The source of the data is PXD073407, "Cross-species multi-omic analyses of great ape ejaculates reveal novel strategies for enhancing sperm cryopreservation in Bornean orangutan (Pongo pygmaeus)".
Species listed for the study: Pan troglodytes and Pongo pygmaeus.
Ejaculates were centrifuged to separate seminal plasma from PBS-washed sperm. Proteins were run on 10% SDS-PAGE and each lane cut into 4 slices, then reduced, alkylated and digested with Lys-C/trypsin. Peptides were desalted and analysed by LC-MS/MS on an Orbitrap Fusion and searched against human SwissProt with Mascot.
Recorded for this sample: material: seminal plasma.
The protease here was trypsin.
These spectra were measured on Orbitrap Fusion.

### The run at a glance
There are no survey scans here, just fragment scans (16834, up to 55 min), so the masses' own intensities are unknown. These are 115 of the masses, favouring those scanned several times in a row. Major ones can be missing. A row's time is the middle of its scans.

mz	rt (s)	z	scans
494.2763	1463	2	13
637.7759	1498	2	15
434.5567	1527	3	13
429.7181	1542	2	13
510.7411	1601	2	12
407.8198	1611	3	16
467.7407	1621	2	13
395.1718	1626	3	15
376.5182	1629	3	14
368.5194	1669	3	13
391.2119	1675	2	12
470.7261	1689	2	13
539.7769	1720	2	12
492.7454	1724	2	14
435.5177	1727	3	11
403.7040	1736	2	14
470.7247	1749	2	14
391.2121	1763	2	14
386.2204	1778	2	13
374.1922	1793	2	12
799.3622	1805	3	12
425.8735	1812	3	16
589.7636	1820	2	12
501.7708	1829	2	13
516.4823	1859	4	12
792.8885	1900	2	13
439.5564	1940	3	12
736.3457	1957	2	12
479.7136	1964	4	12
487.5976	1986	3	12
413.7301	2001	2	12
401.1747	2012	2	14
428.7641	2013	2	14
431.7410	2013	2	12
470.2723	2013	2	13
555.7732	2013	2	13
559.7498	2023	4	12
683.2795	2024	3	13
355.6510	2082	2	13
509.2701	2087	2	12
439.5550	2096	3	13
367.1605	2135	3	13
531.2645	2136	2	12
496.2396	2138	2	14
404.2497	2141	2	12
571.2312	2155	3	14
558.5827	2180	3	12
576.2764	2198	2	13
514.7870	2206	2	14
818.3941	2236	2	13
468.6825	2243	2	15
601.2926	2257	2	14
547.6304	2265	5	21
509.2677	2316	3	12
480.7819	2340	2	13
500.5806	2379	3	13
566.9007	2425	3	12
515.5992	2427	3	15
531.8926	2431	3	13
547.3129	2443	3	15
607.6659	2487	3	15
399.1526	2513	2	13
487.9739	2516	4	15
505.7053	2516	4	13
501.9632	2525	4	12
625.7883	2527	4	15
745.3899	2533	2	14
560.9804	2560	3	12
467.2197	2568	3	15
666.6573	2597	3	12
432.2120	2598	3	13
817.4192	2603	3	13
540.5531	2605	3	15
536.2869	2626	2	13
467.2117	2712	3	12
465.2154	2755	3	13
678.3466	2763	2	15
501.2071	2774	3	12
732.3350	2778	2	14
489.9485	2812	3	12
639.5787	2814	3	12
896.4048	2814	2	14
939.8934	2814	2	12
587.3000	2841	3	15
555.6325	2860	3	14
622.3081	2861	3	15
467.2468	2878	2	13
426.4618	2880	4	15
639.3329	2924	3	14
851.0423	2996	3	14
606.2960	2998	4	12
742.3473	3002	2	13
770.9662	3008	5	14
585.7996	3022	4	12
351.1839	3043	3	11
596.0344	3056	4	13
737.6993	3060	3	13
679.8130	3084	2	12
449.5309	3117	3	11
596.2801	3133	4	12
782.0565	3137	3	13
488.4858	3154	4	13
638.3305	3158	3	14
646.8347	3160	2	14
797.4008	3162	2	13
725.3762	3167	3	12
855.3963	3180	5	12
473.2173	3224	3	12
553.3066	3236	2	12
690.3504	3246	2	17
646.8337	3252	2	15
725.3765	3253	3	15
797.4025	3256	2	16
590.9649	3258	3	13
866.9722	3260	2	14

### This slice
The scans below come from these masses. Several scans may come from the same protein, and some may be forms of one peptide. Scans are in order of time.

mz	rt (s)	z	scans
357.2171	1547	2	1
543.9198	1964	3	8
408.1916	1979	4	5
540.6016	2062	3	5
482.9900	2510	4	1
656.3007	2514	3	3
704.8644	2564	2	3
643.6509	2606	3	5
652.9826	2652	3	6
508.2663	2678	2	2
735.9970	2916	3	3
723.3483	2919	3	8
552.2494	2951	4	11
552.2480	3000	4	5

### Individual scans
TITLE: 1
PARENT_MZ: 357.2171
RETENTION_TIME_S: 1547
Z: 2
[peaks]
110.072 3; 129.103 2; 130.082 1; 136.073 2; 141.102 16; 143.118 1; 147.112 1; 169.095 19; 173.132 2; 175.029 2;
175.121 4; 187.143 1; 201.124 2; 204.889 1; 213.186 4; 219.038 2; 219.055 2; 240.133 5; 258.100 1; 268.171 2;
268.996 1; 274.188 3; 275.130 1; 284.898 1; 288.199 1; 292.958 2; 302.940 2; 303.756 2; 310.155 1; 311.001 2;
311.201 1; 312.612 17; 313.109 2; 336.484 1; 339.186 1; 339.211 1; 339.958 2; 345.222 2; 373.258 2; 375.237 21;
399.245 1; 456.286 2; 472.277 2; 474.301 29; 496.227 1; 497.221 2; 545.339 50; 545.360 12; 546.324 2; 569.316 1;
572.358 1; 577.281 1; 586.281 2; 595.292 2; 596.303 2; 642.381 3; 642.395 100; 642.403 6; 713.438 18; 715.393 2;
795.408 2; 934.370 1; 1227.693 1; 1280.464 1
Putative IDs: {"APAVTVR": "firm"}
Protein: Fibronectin (FN1, A0A6D2WFV4)
Annotation:
141.102  a2
169.095  b2
175.121  y1
201.124  internal VT
240.133  b3
274.188  y2
375.237  y3
456.286  y4-18
474.301  y4
545.339  y5
642.395  y6

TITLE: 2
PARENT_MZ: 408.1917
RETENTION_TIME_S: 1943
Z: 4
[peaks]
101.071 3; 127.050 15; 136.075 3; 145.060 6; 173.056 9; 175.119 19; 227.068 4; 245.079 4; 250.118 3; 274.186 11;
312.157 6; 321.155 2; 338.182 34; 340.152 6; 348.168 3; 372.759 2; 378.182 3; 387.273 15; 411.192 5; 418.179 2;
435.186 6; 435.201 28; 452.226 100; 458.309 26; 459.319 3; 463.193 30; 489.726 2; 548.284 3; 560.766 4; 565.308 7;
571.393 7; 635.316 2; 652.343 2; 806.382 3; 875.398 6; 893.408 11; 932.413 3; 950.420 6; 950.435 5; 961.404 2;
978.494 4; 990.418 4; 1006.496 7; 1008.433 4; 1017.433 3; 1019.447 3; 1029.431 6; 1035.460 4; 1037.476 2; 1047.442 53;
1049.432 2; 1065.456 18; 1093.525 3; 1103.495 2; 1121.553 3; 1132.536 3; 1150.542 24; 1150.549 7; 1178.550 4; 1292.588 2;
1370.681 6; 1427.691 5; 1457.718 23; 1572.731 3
Putative IDs: not identified

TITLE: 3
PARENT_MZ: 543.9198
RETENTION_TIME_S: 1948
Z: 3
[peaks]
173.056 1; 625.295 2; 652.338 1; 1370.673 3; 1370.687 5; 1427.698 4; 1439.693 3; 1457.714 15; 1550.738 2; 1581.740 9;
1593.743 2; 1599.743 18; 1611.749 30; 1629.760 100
Putative IDs: unknown

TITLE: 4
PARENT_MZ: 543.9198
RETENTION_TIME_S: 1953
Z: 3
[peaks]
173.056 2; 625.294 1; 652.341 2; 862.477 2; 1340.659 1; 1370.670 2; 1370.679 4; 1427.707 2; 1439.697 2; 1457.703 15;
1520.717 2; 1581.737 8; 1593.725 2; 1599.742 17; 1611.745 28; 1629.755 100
Putative IDs: no reliable match

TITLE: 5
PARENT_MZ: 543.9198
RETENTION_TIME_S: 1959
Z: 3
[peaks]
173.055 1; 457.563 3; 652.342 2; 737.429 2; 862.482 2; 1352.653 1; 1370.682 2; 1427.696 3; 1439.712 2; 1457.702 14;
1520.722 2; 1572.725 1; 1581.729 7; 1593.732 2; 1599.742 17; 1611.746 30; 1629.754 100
Putative IDs: no peptide assigned

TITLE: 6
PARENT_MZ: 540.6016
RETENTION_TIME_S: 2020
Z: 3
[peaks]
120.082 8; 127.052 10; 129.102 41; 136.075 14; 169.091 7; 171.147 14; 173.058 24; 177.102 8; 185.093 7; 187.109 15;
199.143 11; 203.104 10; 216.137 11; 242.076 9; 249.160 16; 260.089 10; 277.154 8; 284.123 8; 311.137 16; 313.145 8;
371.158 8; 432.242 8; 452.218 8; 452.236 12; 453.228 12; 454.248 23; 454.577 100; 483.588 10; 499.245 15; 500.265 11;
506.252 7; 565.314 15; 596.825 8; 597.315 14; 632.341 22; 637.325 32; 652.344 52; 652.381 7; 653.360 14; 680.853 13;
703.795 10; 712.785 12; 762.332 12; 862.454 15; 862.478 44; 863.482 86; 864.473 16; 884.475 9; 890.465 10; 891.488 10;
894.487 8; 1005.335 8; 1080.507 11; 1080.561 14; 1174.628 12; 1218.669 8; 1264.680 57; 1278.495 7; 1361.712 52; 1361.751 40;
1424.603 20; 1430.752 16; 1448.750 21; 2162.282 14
Putative IDs: {"GDSPAS(fo)SKPISINYR": "tentative", "GDSPASS(fo)KPISINYR": "tentative"}
The site of the modification is ambiguous.
Protein: Fibronectin (FN1, A0A6D2WFV4)
Annotation (best match):
136.075  imm(Y)
173.058  b2
242.076  b3-18
260.089  b3
284.123  internal PAS(fo)
371.158  b8-17^2+
452.218  y3
454.248  y12^3+
565.314  y4
596.825  y10^2+
632.341  y11^2+
652.344  y5
680.853  y12^2+
862.478  y7
1174.628  y10-18
1430.752  y13-17

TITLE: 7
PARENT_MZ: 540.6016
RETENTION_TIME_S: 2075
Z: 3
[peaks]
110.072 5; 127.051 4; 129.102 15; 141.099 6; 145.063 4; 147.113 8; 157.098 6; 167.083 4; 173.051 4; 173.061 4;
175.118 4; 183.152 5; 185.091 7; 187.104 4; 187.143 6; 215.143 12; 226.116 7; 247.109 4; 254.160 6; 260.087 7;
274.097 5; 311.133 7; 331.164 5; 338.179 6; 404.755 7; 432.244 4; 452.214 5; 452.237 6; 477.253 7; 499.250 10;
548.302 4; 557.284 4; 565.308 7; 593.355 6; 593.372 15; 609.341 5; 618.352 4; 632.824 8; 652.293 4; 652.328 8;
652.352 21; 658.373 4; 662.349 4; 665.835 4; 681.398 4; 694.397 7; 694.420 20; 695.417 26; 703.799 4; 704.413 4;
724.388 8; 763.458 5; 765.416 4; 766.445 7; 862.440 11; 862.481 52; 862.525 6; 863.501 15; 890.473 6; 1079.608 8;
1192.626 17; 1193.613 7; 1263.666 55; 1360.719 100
Putative IDs: {"GDSPASS(fo)KPISINYR": "tentative", "GDSPAS(fo)SKPISINYR": "tentative"}
The site of the modification is ambiguous.
Protein: Fibronectin (FN1, A0A6D2WFV4)
Annotation (best match):
145.063  a2
157.098  internal SP-28
175.118  y1
185.091  internal SP
260.087  b3
338.179  y2
499.250  internal PASS(fo)K
565.308  y4
632.824  b13-18^2+
652.352  y5
724.388  y13^2+
765.416  y6
862.481  y7
1192.626  y10
1263.666  y11
1360.719  y12

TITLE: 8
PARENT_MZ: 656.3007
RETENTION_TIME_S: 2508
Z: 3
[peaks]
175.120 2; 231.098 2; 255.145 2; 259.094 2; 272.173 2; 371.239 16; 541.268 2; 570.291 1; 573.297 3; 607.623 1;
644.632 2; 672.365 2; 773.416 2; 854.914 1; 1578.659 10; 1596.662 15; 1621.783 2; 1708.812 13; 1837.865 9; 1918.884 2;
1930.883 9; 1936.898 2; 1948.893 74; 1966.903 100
Putative IDs: no peptide assigned

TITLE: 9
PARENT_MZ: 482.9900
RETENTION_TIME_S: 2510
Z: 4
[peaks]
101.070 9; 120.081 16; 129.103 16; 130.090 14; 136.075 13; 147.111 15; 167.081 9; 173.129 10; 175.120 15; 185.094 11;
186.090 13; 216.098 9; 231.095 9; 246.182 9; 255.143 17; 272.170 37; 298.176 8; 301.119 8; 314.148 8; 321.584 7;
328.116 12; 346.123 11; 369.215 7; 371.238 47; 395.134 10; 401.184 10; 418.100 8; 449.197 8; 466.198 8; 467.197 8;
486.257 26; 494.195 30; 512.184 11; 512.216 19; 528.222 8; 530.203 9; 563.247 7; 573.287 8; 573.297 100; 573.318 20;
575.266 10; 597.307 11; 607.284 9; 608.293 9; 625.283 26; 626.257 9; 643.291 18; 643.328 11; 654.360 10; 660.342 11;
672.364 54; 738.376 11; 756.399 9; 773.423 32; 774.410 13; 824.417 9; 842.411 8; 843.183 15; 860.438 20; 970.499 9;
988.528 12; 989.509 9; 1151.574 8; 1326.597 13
Putative IDs: {"EESPSLIGQQSTVSDVPR": "firm"}
Protein: Fibronectin (FN1, A0A6D2WFV4)
Annotation:
101.070  imm(Q)
175.120  y1
216.098  internal QS
231.095  a2
255.143  y2-17
272.170  y2
298.176  internal PSL
328.116  b3-18
346.123  b3
371.238  y3
530.203  b5
573.297  y5
625.283  b6-18
643.291  b6
654.360  y6-18
672.364  y6
860.438  y8
970.499  y9-18

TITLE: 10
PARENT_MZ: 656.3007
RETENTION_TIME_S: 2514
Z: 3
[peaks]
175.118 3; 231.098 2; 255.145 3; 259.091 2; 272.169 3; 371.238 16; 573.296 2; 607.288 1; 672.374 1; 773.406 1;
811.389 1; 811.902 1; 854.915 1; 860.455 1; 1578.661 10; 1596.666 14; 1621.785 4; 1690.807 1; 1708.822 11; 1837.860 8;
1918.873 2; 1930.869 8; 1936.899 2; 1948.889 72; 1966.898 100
Putative IDs: no peptide assigned

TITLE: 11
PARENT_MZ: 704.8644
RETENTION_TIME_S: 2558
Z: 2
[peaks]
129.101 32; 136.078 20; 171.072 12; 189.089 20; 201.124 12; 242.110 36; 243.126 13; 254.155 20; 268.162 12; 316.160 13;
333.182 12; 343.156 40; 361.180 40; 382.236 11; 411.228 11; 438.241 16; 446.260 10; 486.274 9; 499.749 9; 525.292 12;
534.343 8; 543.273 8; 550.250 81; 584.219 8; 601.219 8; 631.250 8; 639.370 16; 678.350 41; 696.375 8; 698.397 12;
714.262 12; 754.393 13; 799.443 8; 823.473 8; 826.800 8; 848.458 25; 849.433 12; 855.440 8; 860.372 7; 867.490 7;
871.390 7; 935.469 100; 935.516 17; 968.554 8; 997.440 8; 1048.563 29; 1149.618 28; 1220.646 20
Putative IDs: {"STATISGLKPGVDY": "firm"}
Protein: Fibronectin (FN1, A0A6D2WFV4)
Annotation:
136.078  imm(Y)
189.089  b2
201.124  internal IS
242.110  b3-18
343.156  b4-18
543.273  b6-18
550.250  y5
678.350  y6
848.458  y8
935.469  y9
1048.563  y10
1149.618  y11
1220.646  y12

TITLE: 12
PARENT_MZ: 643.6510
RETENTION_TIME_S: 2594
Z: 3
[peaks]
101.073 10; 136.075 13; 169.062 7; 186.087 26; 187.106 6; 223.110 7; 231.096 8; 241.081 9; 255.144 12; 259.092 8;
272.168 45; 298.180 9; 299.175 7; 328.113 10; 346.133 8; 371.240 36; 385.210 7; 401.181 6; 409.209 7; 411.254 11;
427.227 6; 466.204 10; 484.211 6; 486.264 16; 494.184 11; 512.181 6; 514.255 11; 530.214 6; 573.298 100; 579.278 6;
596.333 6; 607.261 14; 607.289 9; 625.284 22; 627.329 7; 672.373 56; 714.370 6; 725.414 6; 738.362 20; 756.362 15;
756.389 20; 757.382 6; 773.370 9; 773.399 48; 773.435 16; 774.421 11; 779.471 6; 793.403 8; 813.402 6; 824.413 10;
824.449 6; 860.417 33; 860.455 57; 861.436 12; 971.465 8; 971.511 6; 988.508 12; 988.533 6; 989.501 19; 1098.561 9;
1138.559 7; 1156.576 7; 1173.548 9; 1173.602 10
Same neutral mass as scan 9, in a different charge state. Shared peaks include scan 9's b5, y2, y3, y5, y6 and y8.
Putative IDs: {"EESPSLIGQQSTVSDVPR": "firm"}
Protein: Fibronectin (FN1, A0A6D2WFV4)
Annotation:
186.087  internal GQ
231.096  a2
241.081  b2-18
255.144  y2-17
259.092  b2
272.168  y2
328.113  b3-18
371.240  y3
385.210  internal SPSL
401.181  internal GQQS
486.264  y4
530.214  b5
573.298  y5
625.284  b6-18
672.373  y6
738.362  b7-18
756.389  b7
813.402  b8
860.455  y8
971.465  y9-17
988.508  y9
1098.561  y10-18
1138.559  b11-18
1156.576  y11-17
1173.602  y11

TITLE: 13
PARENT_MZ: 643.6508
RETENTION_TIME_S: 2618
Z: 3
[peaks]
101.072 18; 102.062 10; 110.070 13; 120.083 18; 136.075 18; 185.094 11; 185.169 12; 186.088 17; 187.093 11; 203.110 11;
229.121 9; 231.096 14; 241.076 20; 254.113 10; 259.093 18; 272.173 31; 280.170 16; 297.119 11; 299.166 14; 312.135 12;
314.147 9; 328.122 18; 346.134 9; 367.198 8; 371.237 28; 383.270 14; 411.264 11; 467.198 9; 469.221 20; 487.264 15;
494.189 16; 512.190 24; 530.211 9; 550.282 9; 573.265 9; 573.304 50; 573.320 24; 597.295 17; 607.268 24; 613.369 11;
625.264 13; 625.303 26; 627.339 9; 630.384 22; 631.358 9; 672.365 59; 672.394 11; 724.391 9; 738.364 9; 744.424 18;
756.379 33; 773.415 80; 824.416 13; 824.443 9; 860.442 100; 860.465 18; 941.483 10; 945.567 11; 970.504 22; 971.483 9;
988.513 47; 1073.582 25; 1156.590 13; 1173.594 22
Same neutral mass as scan 9, in a different charge state, but 2 min later. The peaks in common include that scan's b5, y2, y3, y5, y6 and y8.
Putative IDs: {"EESPSLIGQQSTVSDVPR": "firm"}
Protein: Fibronectin (FN1, A0A6D2WFV4)
Annotation:
101.072  imm(Q)
185.094  internal SP
186.088  internal GQ
231.096  a2
259.093  b2
272.173  y2
314.147  internal GQQ
371.237  y3
411.264  internal PSLI
512.190  b5-18
530.211  b5
550.282  y10-17^2+
573.304  y5
672.365  y6
738.364  b7-18
756.379  b7
773.415  y7
860.442  y8
970.504  y9-18
971.483  y9-17
988.513  y9
1173.594  y11

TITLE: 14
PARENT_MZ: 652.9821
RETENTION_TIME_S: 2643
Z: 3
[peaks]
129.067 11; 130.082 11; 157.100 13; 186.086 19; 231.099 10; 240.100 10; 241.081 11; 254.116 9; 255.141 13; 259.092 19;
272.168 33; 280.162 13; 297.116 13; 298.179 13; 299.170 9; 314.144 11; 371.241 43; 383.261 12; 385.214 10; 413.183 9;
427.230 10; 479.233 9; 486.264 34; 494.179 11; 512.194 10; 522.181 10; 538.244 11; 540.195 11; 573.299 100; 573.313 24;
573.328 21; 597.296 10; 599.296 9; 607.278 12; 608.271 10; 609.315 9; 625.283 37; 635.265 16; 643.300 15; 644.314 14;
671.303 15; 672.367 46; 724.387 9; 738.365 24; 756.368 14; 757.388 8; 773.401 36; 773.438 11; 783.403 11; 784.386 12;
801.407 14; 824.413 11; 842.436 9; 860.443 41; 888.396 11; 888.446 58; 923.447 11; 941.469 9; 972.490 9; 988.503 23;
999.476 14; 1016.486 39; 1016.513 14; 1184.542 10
Compared with scan 12, this peptide measures about 27.99 Da heavier. The peaks in common include that scan's b2, y2, y3, y4, y5 and y6. Moved by the same mass: that scan's y8 to 888.446, y9 to 1016.513.
Putative IDs: {"EESPSLIGQQST(fo)VSDVPR": "fair", "EESPSLIGQQS(fo)TVSDVPR": "speculative"}
The site of the modification is ambiguous.
Protein: Fibronectin (FN1, A0A6D2WFV4)
Annotation (best match):
186.086  internal GQ
231.099  a2
241.081  b2-18
255.141  y2-17
259.092  b2
272.168  y2
299.170  internal IGQ
314.144  internal GQQ
371.241  y3
427.230  internal IGQQ
486.264  y4
512.194  b5-18
573.299  y5
625.283  b6-18
643.300  b6
672.367  y6
738.365  b7-18
756.368  b7
783.403  y7-18
784.386  y7-17
801.407  y7
888.446  y8
923.447  b9-18
941.469  b9
999.476  y9-17
1016.513  y9
1184.542  y11-17

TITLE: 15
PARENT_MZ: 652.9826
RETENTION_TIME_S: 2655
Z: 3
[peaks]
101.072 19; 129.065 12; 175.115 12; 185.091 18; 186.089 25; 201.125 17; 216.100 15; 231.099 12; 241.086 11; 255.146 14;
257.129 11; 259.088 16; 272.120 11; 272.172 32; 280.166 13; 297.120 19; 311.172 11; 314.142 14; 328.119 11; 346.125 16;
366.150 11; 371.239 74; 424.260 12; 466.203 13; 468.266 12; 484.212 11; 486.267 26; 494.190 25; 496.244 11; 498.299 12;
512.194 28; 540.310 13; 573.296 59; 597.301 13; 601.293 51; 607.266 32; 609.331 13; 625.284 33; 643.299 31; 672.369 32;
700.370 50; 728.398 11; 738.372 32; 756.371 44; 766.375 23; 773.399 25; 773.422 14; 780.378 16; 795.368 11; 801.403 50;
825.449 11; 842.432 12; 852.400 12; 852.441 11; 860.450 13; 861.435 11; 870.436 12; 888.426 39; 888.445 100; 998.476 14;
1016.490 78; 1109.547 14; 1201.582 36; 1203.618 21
Putative IDs: {"EESPSLIGQQS(fo)TVSDVPR": "speculative", "EESPSLIGQQST(fo)VSDVPR": "speculative", "EESPSLIGQQSTVS(fo)DVPR": "speculative"}
The site of the modification is ambiguous.
Protein: Fibronectin (FN1, A0A6D2WFV4)
Annotation (best match):
101.072  imm(Q)
185.091  internal SP
186.089  internal GQ
201.125  internal SL
231.099  a2
241.086  b2-18
255.146  y2-17
259.088  b2
272.172  y2
328.119  b3-18
346.125  b3
371.239  y3
468.266  y4-18
486.267  y4
512.194  b5-18
573.296  y5
601.293  y11^2+
625.284  b6-18
643.299  b6
672.369  y6
738.372  b7-18
756.371  b7
773.422  y7
870.436  y8-18
888.445  y8
998.476  y9-18
1016.490  y9
1201.582  y11

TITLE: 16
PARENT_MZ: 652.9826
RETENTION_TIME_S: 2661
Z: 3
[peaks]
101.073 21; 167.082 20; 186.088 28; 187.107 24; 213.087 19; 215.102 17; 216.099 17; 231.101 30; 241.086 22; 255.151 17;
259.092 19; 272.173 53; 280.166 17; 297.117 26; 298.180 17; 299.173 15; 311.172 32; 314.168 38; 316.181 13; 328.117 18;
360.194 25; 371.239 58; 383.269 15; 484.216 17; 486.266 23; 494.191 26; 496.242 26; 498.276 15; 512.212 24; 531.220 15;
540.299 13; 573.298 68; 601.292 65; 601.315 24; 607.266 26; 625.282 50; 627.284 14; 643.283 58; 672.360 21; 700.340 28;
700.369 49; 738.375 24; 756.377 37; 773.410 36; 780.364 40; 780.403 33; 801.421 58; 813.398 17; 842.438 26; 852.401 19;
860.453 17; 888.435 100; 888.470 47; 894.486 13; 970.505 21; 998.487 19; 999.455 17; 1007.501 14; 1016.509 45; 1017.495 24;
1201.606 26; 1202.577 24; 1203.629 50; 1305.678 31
Compared with scan 12, this peptide measures about 27.99 Da heavier. Recurring here: scan 12's b2, b7, b8, y2, y3, y4, y5 and y6. Moved by the same mass: scan 12's y8 to 888.435, y9 to 1016.509.
Putative IDs: {"EESPSLIGQQS(fo)TVSDVPR": "tentative", "EESPSLIGQQSTVS(fo)DVPR": "speculative", "EESPSLIGQQST(fo)VSDVPR": "speculative"}
The site of the modification is ambiguous.
Protein: Fibronectin (FN1, A0A6D2WFV4)
Annotation (best match):
186.088  internal GQ
187.107  internal VS
215.102  internal DV
231.101  a2
259.092  b2
272.173  y2
299.173  internal IGQ
328.117  b3-18
371.239  y3
486.266  y4
573.298  y5
601.292  y11^2+
625.282  b6-18
643.283  b6
672.360  y6
756.377  b7
773.410  y7
813.398  b8
888.435  y8
998.487  y9-18
1016.509  y9

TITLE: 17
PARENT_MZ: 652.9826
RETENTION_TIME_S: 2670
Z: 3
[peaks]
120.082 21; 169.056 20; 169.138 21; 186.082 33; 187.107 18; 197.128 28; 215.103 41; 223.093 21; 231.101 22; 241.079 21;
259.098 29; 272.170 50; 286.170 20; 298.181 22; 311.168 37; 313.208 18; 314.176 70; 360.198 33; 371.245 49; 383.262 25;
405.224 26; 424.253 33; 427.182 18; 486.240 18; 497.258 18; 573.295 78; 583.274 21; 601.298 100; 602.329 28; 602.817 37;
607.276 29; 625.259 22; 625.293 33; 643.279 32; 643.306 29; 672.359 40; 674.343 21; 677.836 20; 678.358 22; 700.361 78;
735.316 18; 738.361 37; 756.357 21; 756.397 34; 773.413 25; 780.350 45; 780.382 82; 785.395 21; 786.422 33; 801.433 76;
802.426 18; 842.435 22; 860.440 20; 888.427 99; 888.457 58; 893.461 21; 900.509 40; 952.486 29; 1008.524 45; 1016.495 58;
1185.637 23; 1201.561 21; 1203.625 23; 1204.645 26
Against scan 12, this peptide measures about 27.99 Da heavier. Shared peaks include scan 12's y2, y3, y5 and y6. Moved by the same mass: that scan's y8 to 888.457, y9 to 1016.495.
Putative IDs: {"EESPSLIGQQS(fo)TVSDVPR": "fair"}
Protein: Fibronectin (FN1, A0A6D2WFV4), if the peptide is right
Annotation:
231.101  a2
241.079  b2-18
272.170  y2
371.245  y3
573.295  y5
601.298  y11^2+
625.293  b6-18
643.306  b6
672.359  y6
738.361  b7-18
756.397  y7-17
773.413  y7
888.457  y8
1016.495  y9
1201.561  y11

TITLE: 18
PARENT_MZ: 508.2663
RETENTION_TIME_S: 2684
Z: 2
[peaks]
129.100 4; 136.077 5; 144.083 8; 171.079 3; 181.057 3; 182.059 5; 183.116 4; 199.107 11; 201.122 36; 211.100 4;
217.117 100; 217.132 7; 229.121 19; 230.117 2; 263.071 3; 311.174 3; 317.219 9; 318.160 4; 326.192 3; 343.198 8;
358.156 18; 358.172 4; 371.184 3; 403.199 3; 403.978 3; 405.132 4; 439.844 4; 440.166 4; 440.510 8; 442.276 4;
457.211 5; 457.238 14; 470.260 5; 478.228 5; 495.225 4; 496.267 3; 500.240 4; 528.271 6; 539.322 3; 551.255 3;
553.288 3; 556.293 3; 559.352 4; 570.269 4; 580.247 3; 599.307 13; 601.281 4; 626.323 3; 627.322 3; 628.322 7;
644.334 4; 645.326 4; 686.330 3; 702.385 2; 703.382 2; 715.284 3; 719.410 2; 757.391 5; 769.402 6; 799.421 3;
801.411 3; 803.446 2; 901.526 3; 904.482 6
Putative IDs: {"DLEVVAATPT": "firm"}
Protein: Fibronectin (FN1, A0A6D2WFV4)
Annotation:
199.107  y2-18
201.122  a2
217.117  y2
229.121  b2
318.160  y3
343.198  internal VAAT
358.156  b3
371.184  y4-18
457.238  b4
556.293  b5
627.322  b6
769.402  y8-18
799.421  b8

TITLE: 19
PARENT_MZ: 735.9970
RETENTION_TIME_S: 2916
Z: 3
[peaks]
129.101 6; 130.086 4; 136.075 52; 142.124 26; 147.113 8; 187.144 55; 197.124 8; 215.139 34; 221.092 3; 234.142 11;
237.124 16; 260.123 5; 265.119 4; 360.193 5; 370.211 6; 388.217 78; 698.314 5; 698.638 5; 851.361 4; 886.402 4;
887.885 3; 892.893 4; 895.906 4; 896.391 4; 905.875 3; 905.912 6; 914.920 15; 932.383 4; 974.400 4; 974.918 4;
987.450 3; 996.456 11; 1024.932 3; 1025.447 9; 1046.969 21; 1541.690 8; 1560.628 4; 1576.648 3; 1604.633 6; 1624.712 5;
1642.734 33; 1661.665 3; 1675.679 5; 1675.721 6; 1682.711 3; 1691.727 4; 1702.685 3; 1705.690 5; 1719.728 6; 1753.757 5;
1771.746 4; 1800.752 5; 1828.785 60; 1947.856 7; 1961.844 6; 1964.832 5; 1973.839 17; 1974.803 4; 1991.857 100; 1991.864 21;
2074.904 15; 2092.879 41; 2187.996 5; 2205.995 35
Putative IDs: {"ITYGETGGNSPVQEFTVPGSK, carrying a calcium ion in place of two protons (+37.947 Da) at an undetermined site": "good"}
Protein: Fibronectin (FN1, A0A6D2WFV4)
Annotation:
129.101  y1-18
130.086  y1-17
136.075  imm(Y)
147.113  y1
187.144  a2
215.139  b2
221.092  internal YG
234.142  y2
237.124  internal TY-28
265.119  internal TY
360.193  b3-18
370.211  y4-18
388.217  y4
886.402  y17^2+
905.912  y18-18^2+
914.920  y18^2+
987.450  y19-18^2+
996.456  y19^2+
1046.969  y20^2+
1541.690  y15
1624.712  y16-18
1642.734  y16
1691.727  a16
1702.685  b16-17
1719.728  b16
1753.757  y17-18
1771.746  y17
1800.752  b17-18
1828.785  y18
1973.839  y19-18
1974.803  y19-17
1991.864  y19
2074.904  y20-18
2092.879  y20
2205.995  precursor

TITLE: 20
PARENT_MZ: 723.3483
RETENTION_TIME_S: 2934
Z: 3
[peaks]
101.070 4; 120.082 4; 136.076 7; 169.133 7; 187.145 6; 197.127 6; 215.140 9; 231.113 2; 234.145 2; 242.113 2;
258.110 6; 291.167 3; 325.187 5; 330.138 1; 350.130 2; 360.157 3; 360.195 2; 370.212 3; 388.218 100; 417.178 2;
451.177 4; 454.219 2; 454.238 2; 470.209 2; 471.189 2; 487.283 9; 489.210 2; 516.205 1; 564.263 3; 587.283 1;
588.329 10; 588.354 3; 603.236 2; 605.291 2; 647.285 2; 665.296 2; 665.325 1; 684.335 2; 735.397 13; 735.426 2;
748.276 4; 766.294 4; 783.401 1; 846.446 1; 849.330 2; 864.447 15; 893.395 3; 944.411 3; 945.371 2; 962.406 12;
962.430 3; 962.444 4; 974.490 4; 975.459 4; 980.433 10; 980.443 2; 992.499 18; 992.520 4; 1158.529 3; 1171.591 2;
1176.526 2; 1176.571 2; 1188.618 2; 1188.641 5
Against scan 19, the neutral mass is about 37.95 Da lighter. The peaks in common include scan 19's b2, y2 and y4.
Putative IDs: {"ITYGETGGNSPVQEFTVPGSK": "firm"}
Protein: Fibronectin (FN1, A0A6D2WFV4)
Annotation:
101.070  imm(Q)
120.082  imm(F)
136.076  imm(Y)
187.145  a2
197.127  b2-18
215.140  b2
234.145  y2
242.113  internal PGS
258.110  internal QE
291.167  y3
325.187  internal PVQ
330.138  internal TGGN
360.195  b3-18
370.212  y4-18
388.218  y4
487.283  y5
564.263  b5
588.329  y6
665.325  b6
735.397  y7
846.446  y8-18
864.447  y8
893.395  b9
962.430  b10-18
974.490  y9-18
975.459  y9-17
980.433  b10
992.499  y9
1158.529  b12-18
1171.591  y11-17
1176.571  b12
1188.618  y11

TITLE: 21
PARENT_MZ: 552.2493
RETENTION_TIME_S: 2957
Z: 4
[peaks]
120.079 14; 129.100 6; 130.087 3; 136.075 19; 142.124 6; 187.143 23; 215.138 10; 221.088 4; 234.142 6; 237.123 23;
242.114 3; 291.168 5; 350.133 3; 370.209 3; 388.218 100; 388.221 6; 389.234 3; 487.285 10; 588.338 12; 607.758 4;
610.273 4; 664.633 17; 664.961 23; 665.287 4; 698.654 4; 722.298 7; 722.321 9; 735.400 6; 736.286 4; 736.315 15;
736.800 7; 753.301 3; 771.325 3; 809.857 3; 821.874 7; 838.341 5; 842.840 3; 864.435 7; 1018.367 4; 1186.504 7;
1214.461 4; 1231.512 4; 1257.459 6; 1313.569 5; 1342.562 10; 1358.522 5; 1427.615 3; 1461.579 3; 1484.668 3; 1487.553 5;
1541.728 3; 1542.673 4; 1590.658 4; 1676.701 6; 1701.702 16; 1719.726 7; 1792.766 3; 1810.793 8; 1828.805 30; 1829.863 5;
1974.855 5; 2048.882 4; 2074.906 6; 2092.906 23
Putative IDs: not identified

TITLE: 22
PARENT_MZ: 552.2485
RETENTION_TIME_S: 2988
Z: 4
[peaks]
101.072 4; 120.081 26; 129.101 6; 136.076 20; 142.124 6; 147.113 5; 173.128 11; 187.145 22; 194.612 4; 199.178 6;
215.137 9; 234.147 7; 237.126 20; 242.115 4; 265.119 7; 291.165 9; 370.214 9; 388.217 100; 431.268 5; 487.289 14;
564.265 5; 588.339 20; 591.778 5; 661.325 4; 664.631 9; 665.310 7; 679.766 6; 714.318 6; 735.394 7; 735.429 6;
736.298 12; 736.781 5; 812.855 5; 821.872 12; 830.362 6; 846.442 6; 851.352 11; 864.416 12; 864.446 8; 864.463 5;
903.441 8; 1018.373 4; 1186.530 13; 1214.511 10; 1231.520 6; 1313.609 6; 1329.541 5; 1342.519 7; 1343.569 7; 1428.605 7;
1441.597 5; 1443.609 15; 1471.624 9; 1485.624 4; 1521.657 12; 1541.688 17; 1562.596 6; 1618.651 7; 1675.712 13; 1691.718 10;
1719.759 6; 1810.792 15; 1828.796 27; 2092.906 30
Putative IDs: unknown

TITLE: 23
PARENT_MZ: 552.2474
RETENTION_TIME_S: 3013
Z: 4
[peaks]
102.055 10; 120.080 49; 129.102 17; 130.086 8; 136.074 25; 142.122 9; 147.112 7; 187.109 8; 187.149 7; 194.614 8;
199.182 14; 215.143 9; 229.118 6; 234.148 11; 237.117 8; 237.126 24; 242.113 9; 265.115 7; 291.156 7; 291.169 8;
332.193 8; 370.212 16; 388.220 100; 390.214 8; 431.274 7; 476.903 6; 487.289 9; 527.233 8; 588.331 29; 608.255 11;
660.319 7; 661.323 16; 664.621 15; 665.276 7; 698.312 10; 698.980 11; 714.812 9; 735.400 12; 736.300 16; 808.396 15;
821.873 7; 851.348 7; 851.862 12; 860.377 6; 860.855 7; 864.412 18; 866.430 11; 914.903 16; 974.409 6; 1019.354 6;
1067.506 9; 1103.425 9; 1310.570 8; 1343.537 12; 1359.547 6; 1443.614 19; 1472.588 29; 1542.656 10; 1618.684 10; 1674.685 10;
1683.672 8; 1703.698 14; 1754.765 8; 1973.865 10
Same neutral mass as scan 19, in a different charge state, but 2 min later. Recurring here: scan 19's b2, y1, y2, y4 and y18^2+.
Putative IDs: {"ITYGETGGNSPVQEFTVPGSK with a calcium ion in place of two protons (+37.947 Da) (unlocalised)": "good"}
Protein: Fibronectin (FN1, A0A6D2WFV4)
Annotation:
102.055  imm(E)
120.080  imm(F)
129.102  y1-18
130.086  y1-17
136.074  imm(Y)
147.112  y1
194.614  y4^2+
215.143  b2
234.148  y2
242.113  internal PGS
291.169  y3
370.212  y4-18
388.220  y4
487.289  y5
588.331  y6
735.400  y7
821.873  y16^2+
914.903  y18^2+
1618.684  b15
1754.765  y17-17
1973.865  y19-18

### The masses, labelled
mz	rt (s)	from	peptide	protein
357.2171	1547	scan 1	APAVTVR	FN1
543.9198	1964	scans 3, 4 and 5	not assigned	-
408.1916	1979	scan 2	not assigned	-
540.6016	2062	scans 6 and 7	GDSPAS(fo)SKPISINYR (site uncertain)	FN1
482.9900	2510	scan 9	EESPSLIGQQSTVSDVPR	FN1
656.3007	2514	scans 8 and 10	not assigned	-
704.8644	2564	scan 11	STATISGLKPGVDY	FN1
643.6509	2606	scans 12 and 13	EESPSLIGQQSTVSDVPR	FN1
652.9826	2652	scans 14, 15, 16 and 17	EESPSLIGQQS(fo)TVSDVPR (uncertain)	FN1, if the peptide is right
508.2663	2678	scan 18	DLEVVAATPT	FN1
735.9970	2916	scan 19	ITYGETGGNSPVQEFTVPGSK, carrying a calcium ion in place of two protons (+37.947 Da) at an undetermined site	FN1
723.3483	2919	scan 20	ITYGETGGNSPVQEFTVPGSK	FN1
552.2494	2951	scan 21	not assigned	-
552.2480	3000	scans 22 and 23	ITYGETGGNSPVQEFTVPGSK with a calcium ion in place of two protons (+37.947 Da); the site is not settled	FN1

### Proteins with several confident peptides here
- Scans 1, 6, 7, 9, 11, 12, 13, 14, 15, 16, 18, 19, 20 and 23: 6 peptides of Fibronectin (FN1, A0A6D2WFV4). These scans cover residues 1526-1553, 1561-1567, 1571-1605 and 1616-1630 of its 2477 residues. Scan 17 may belong here too.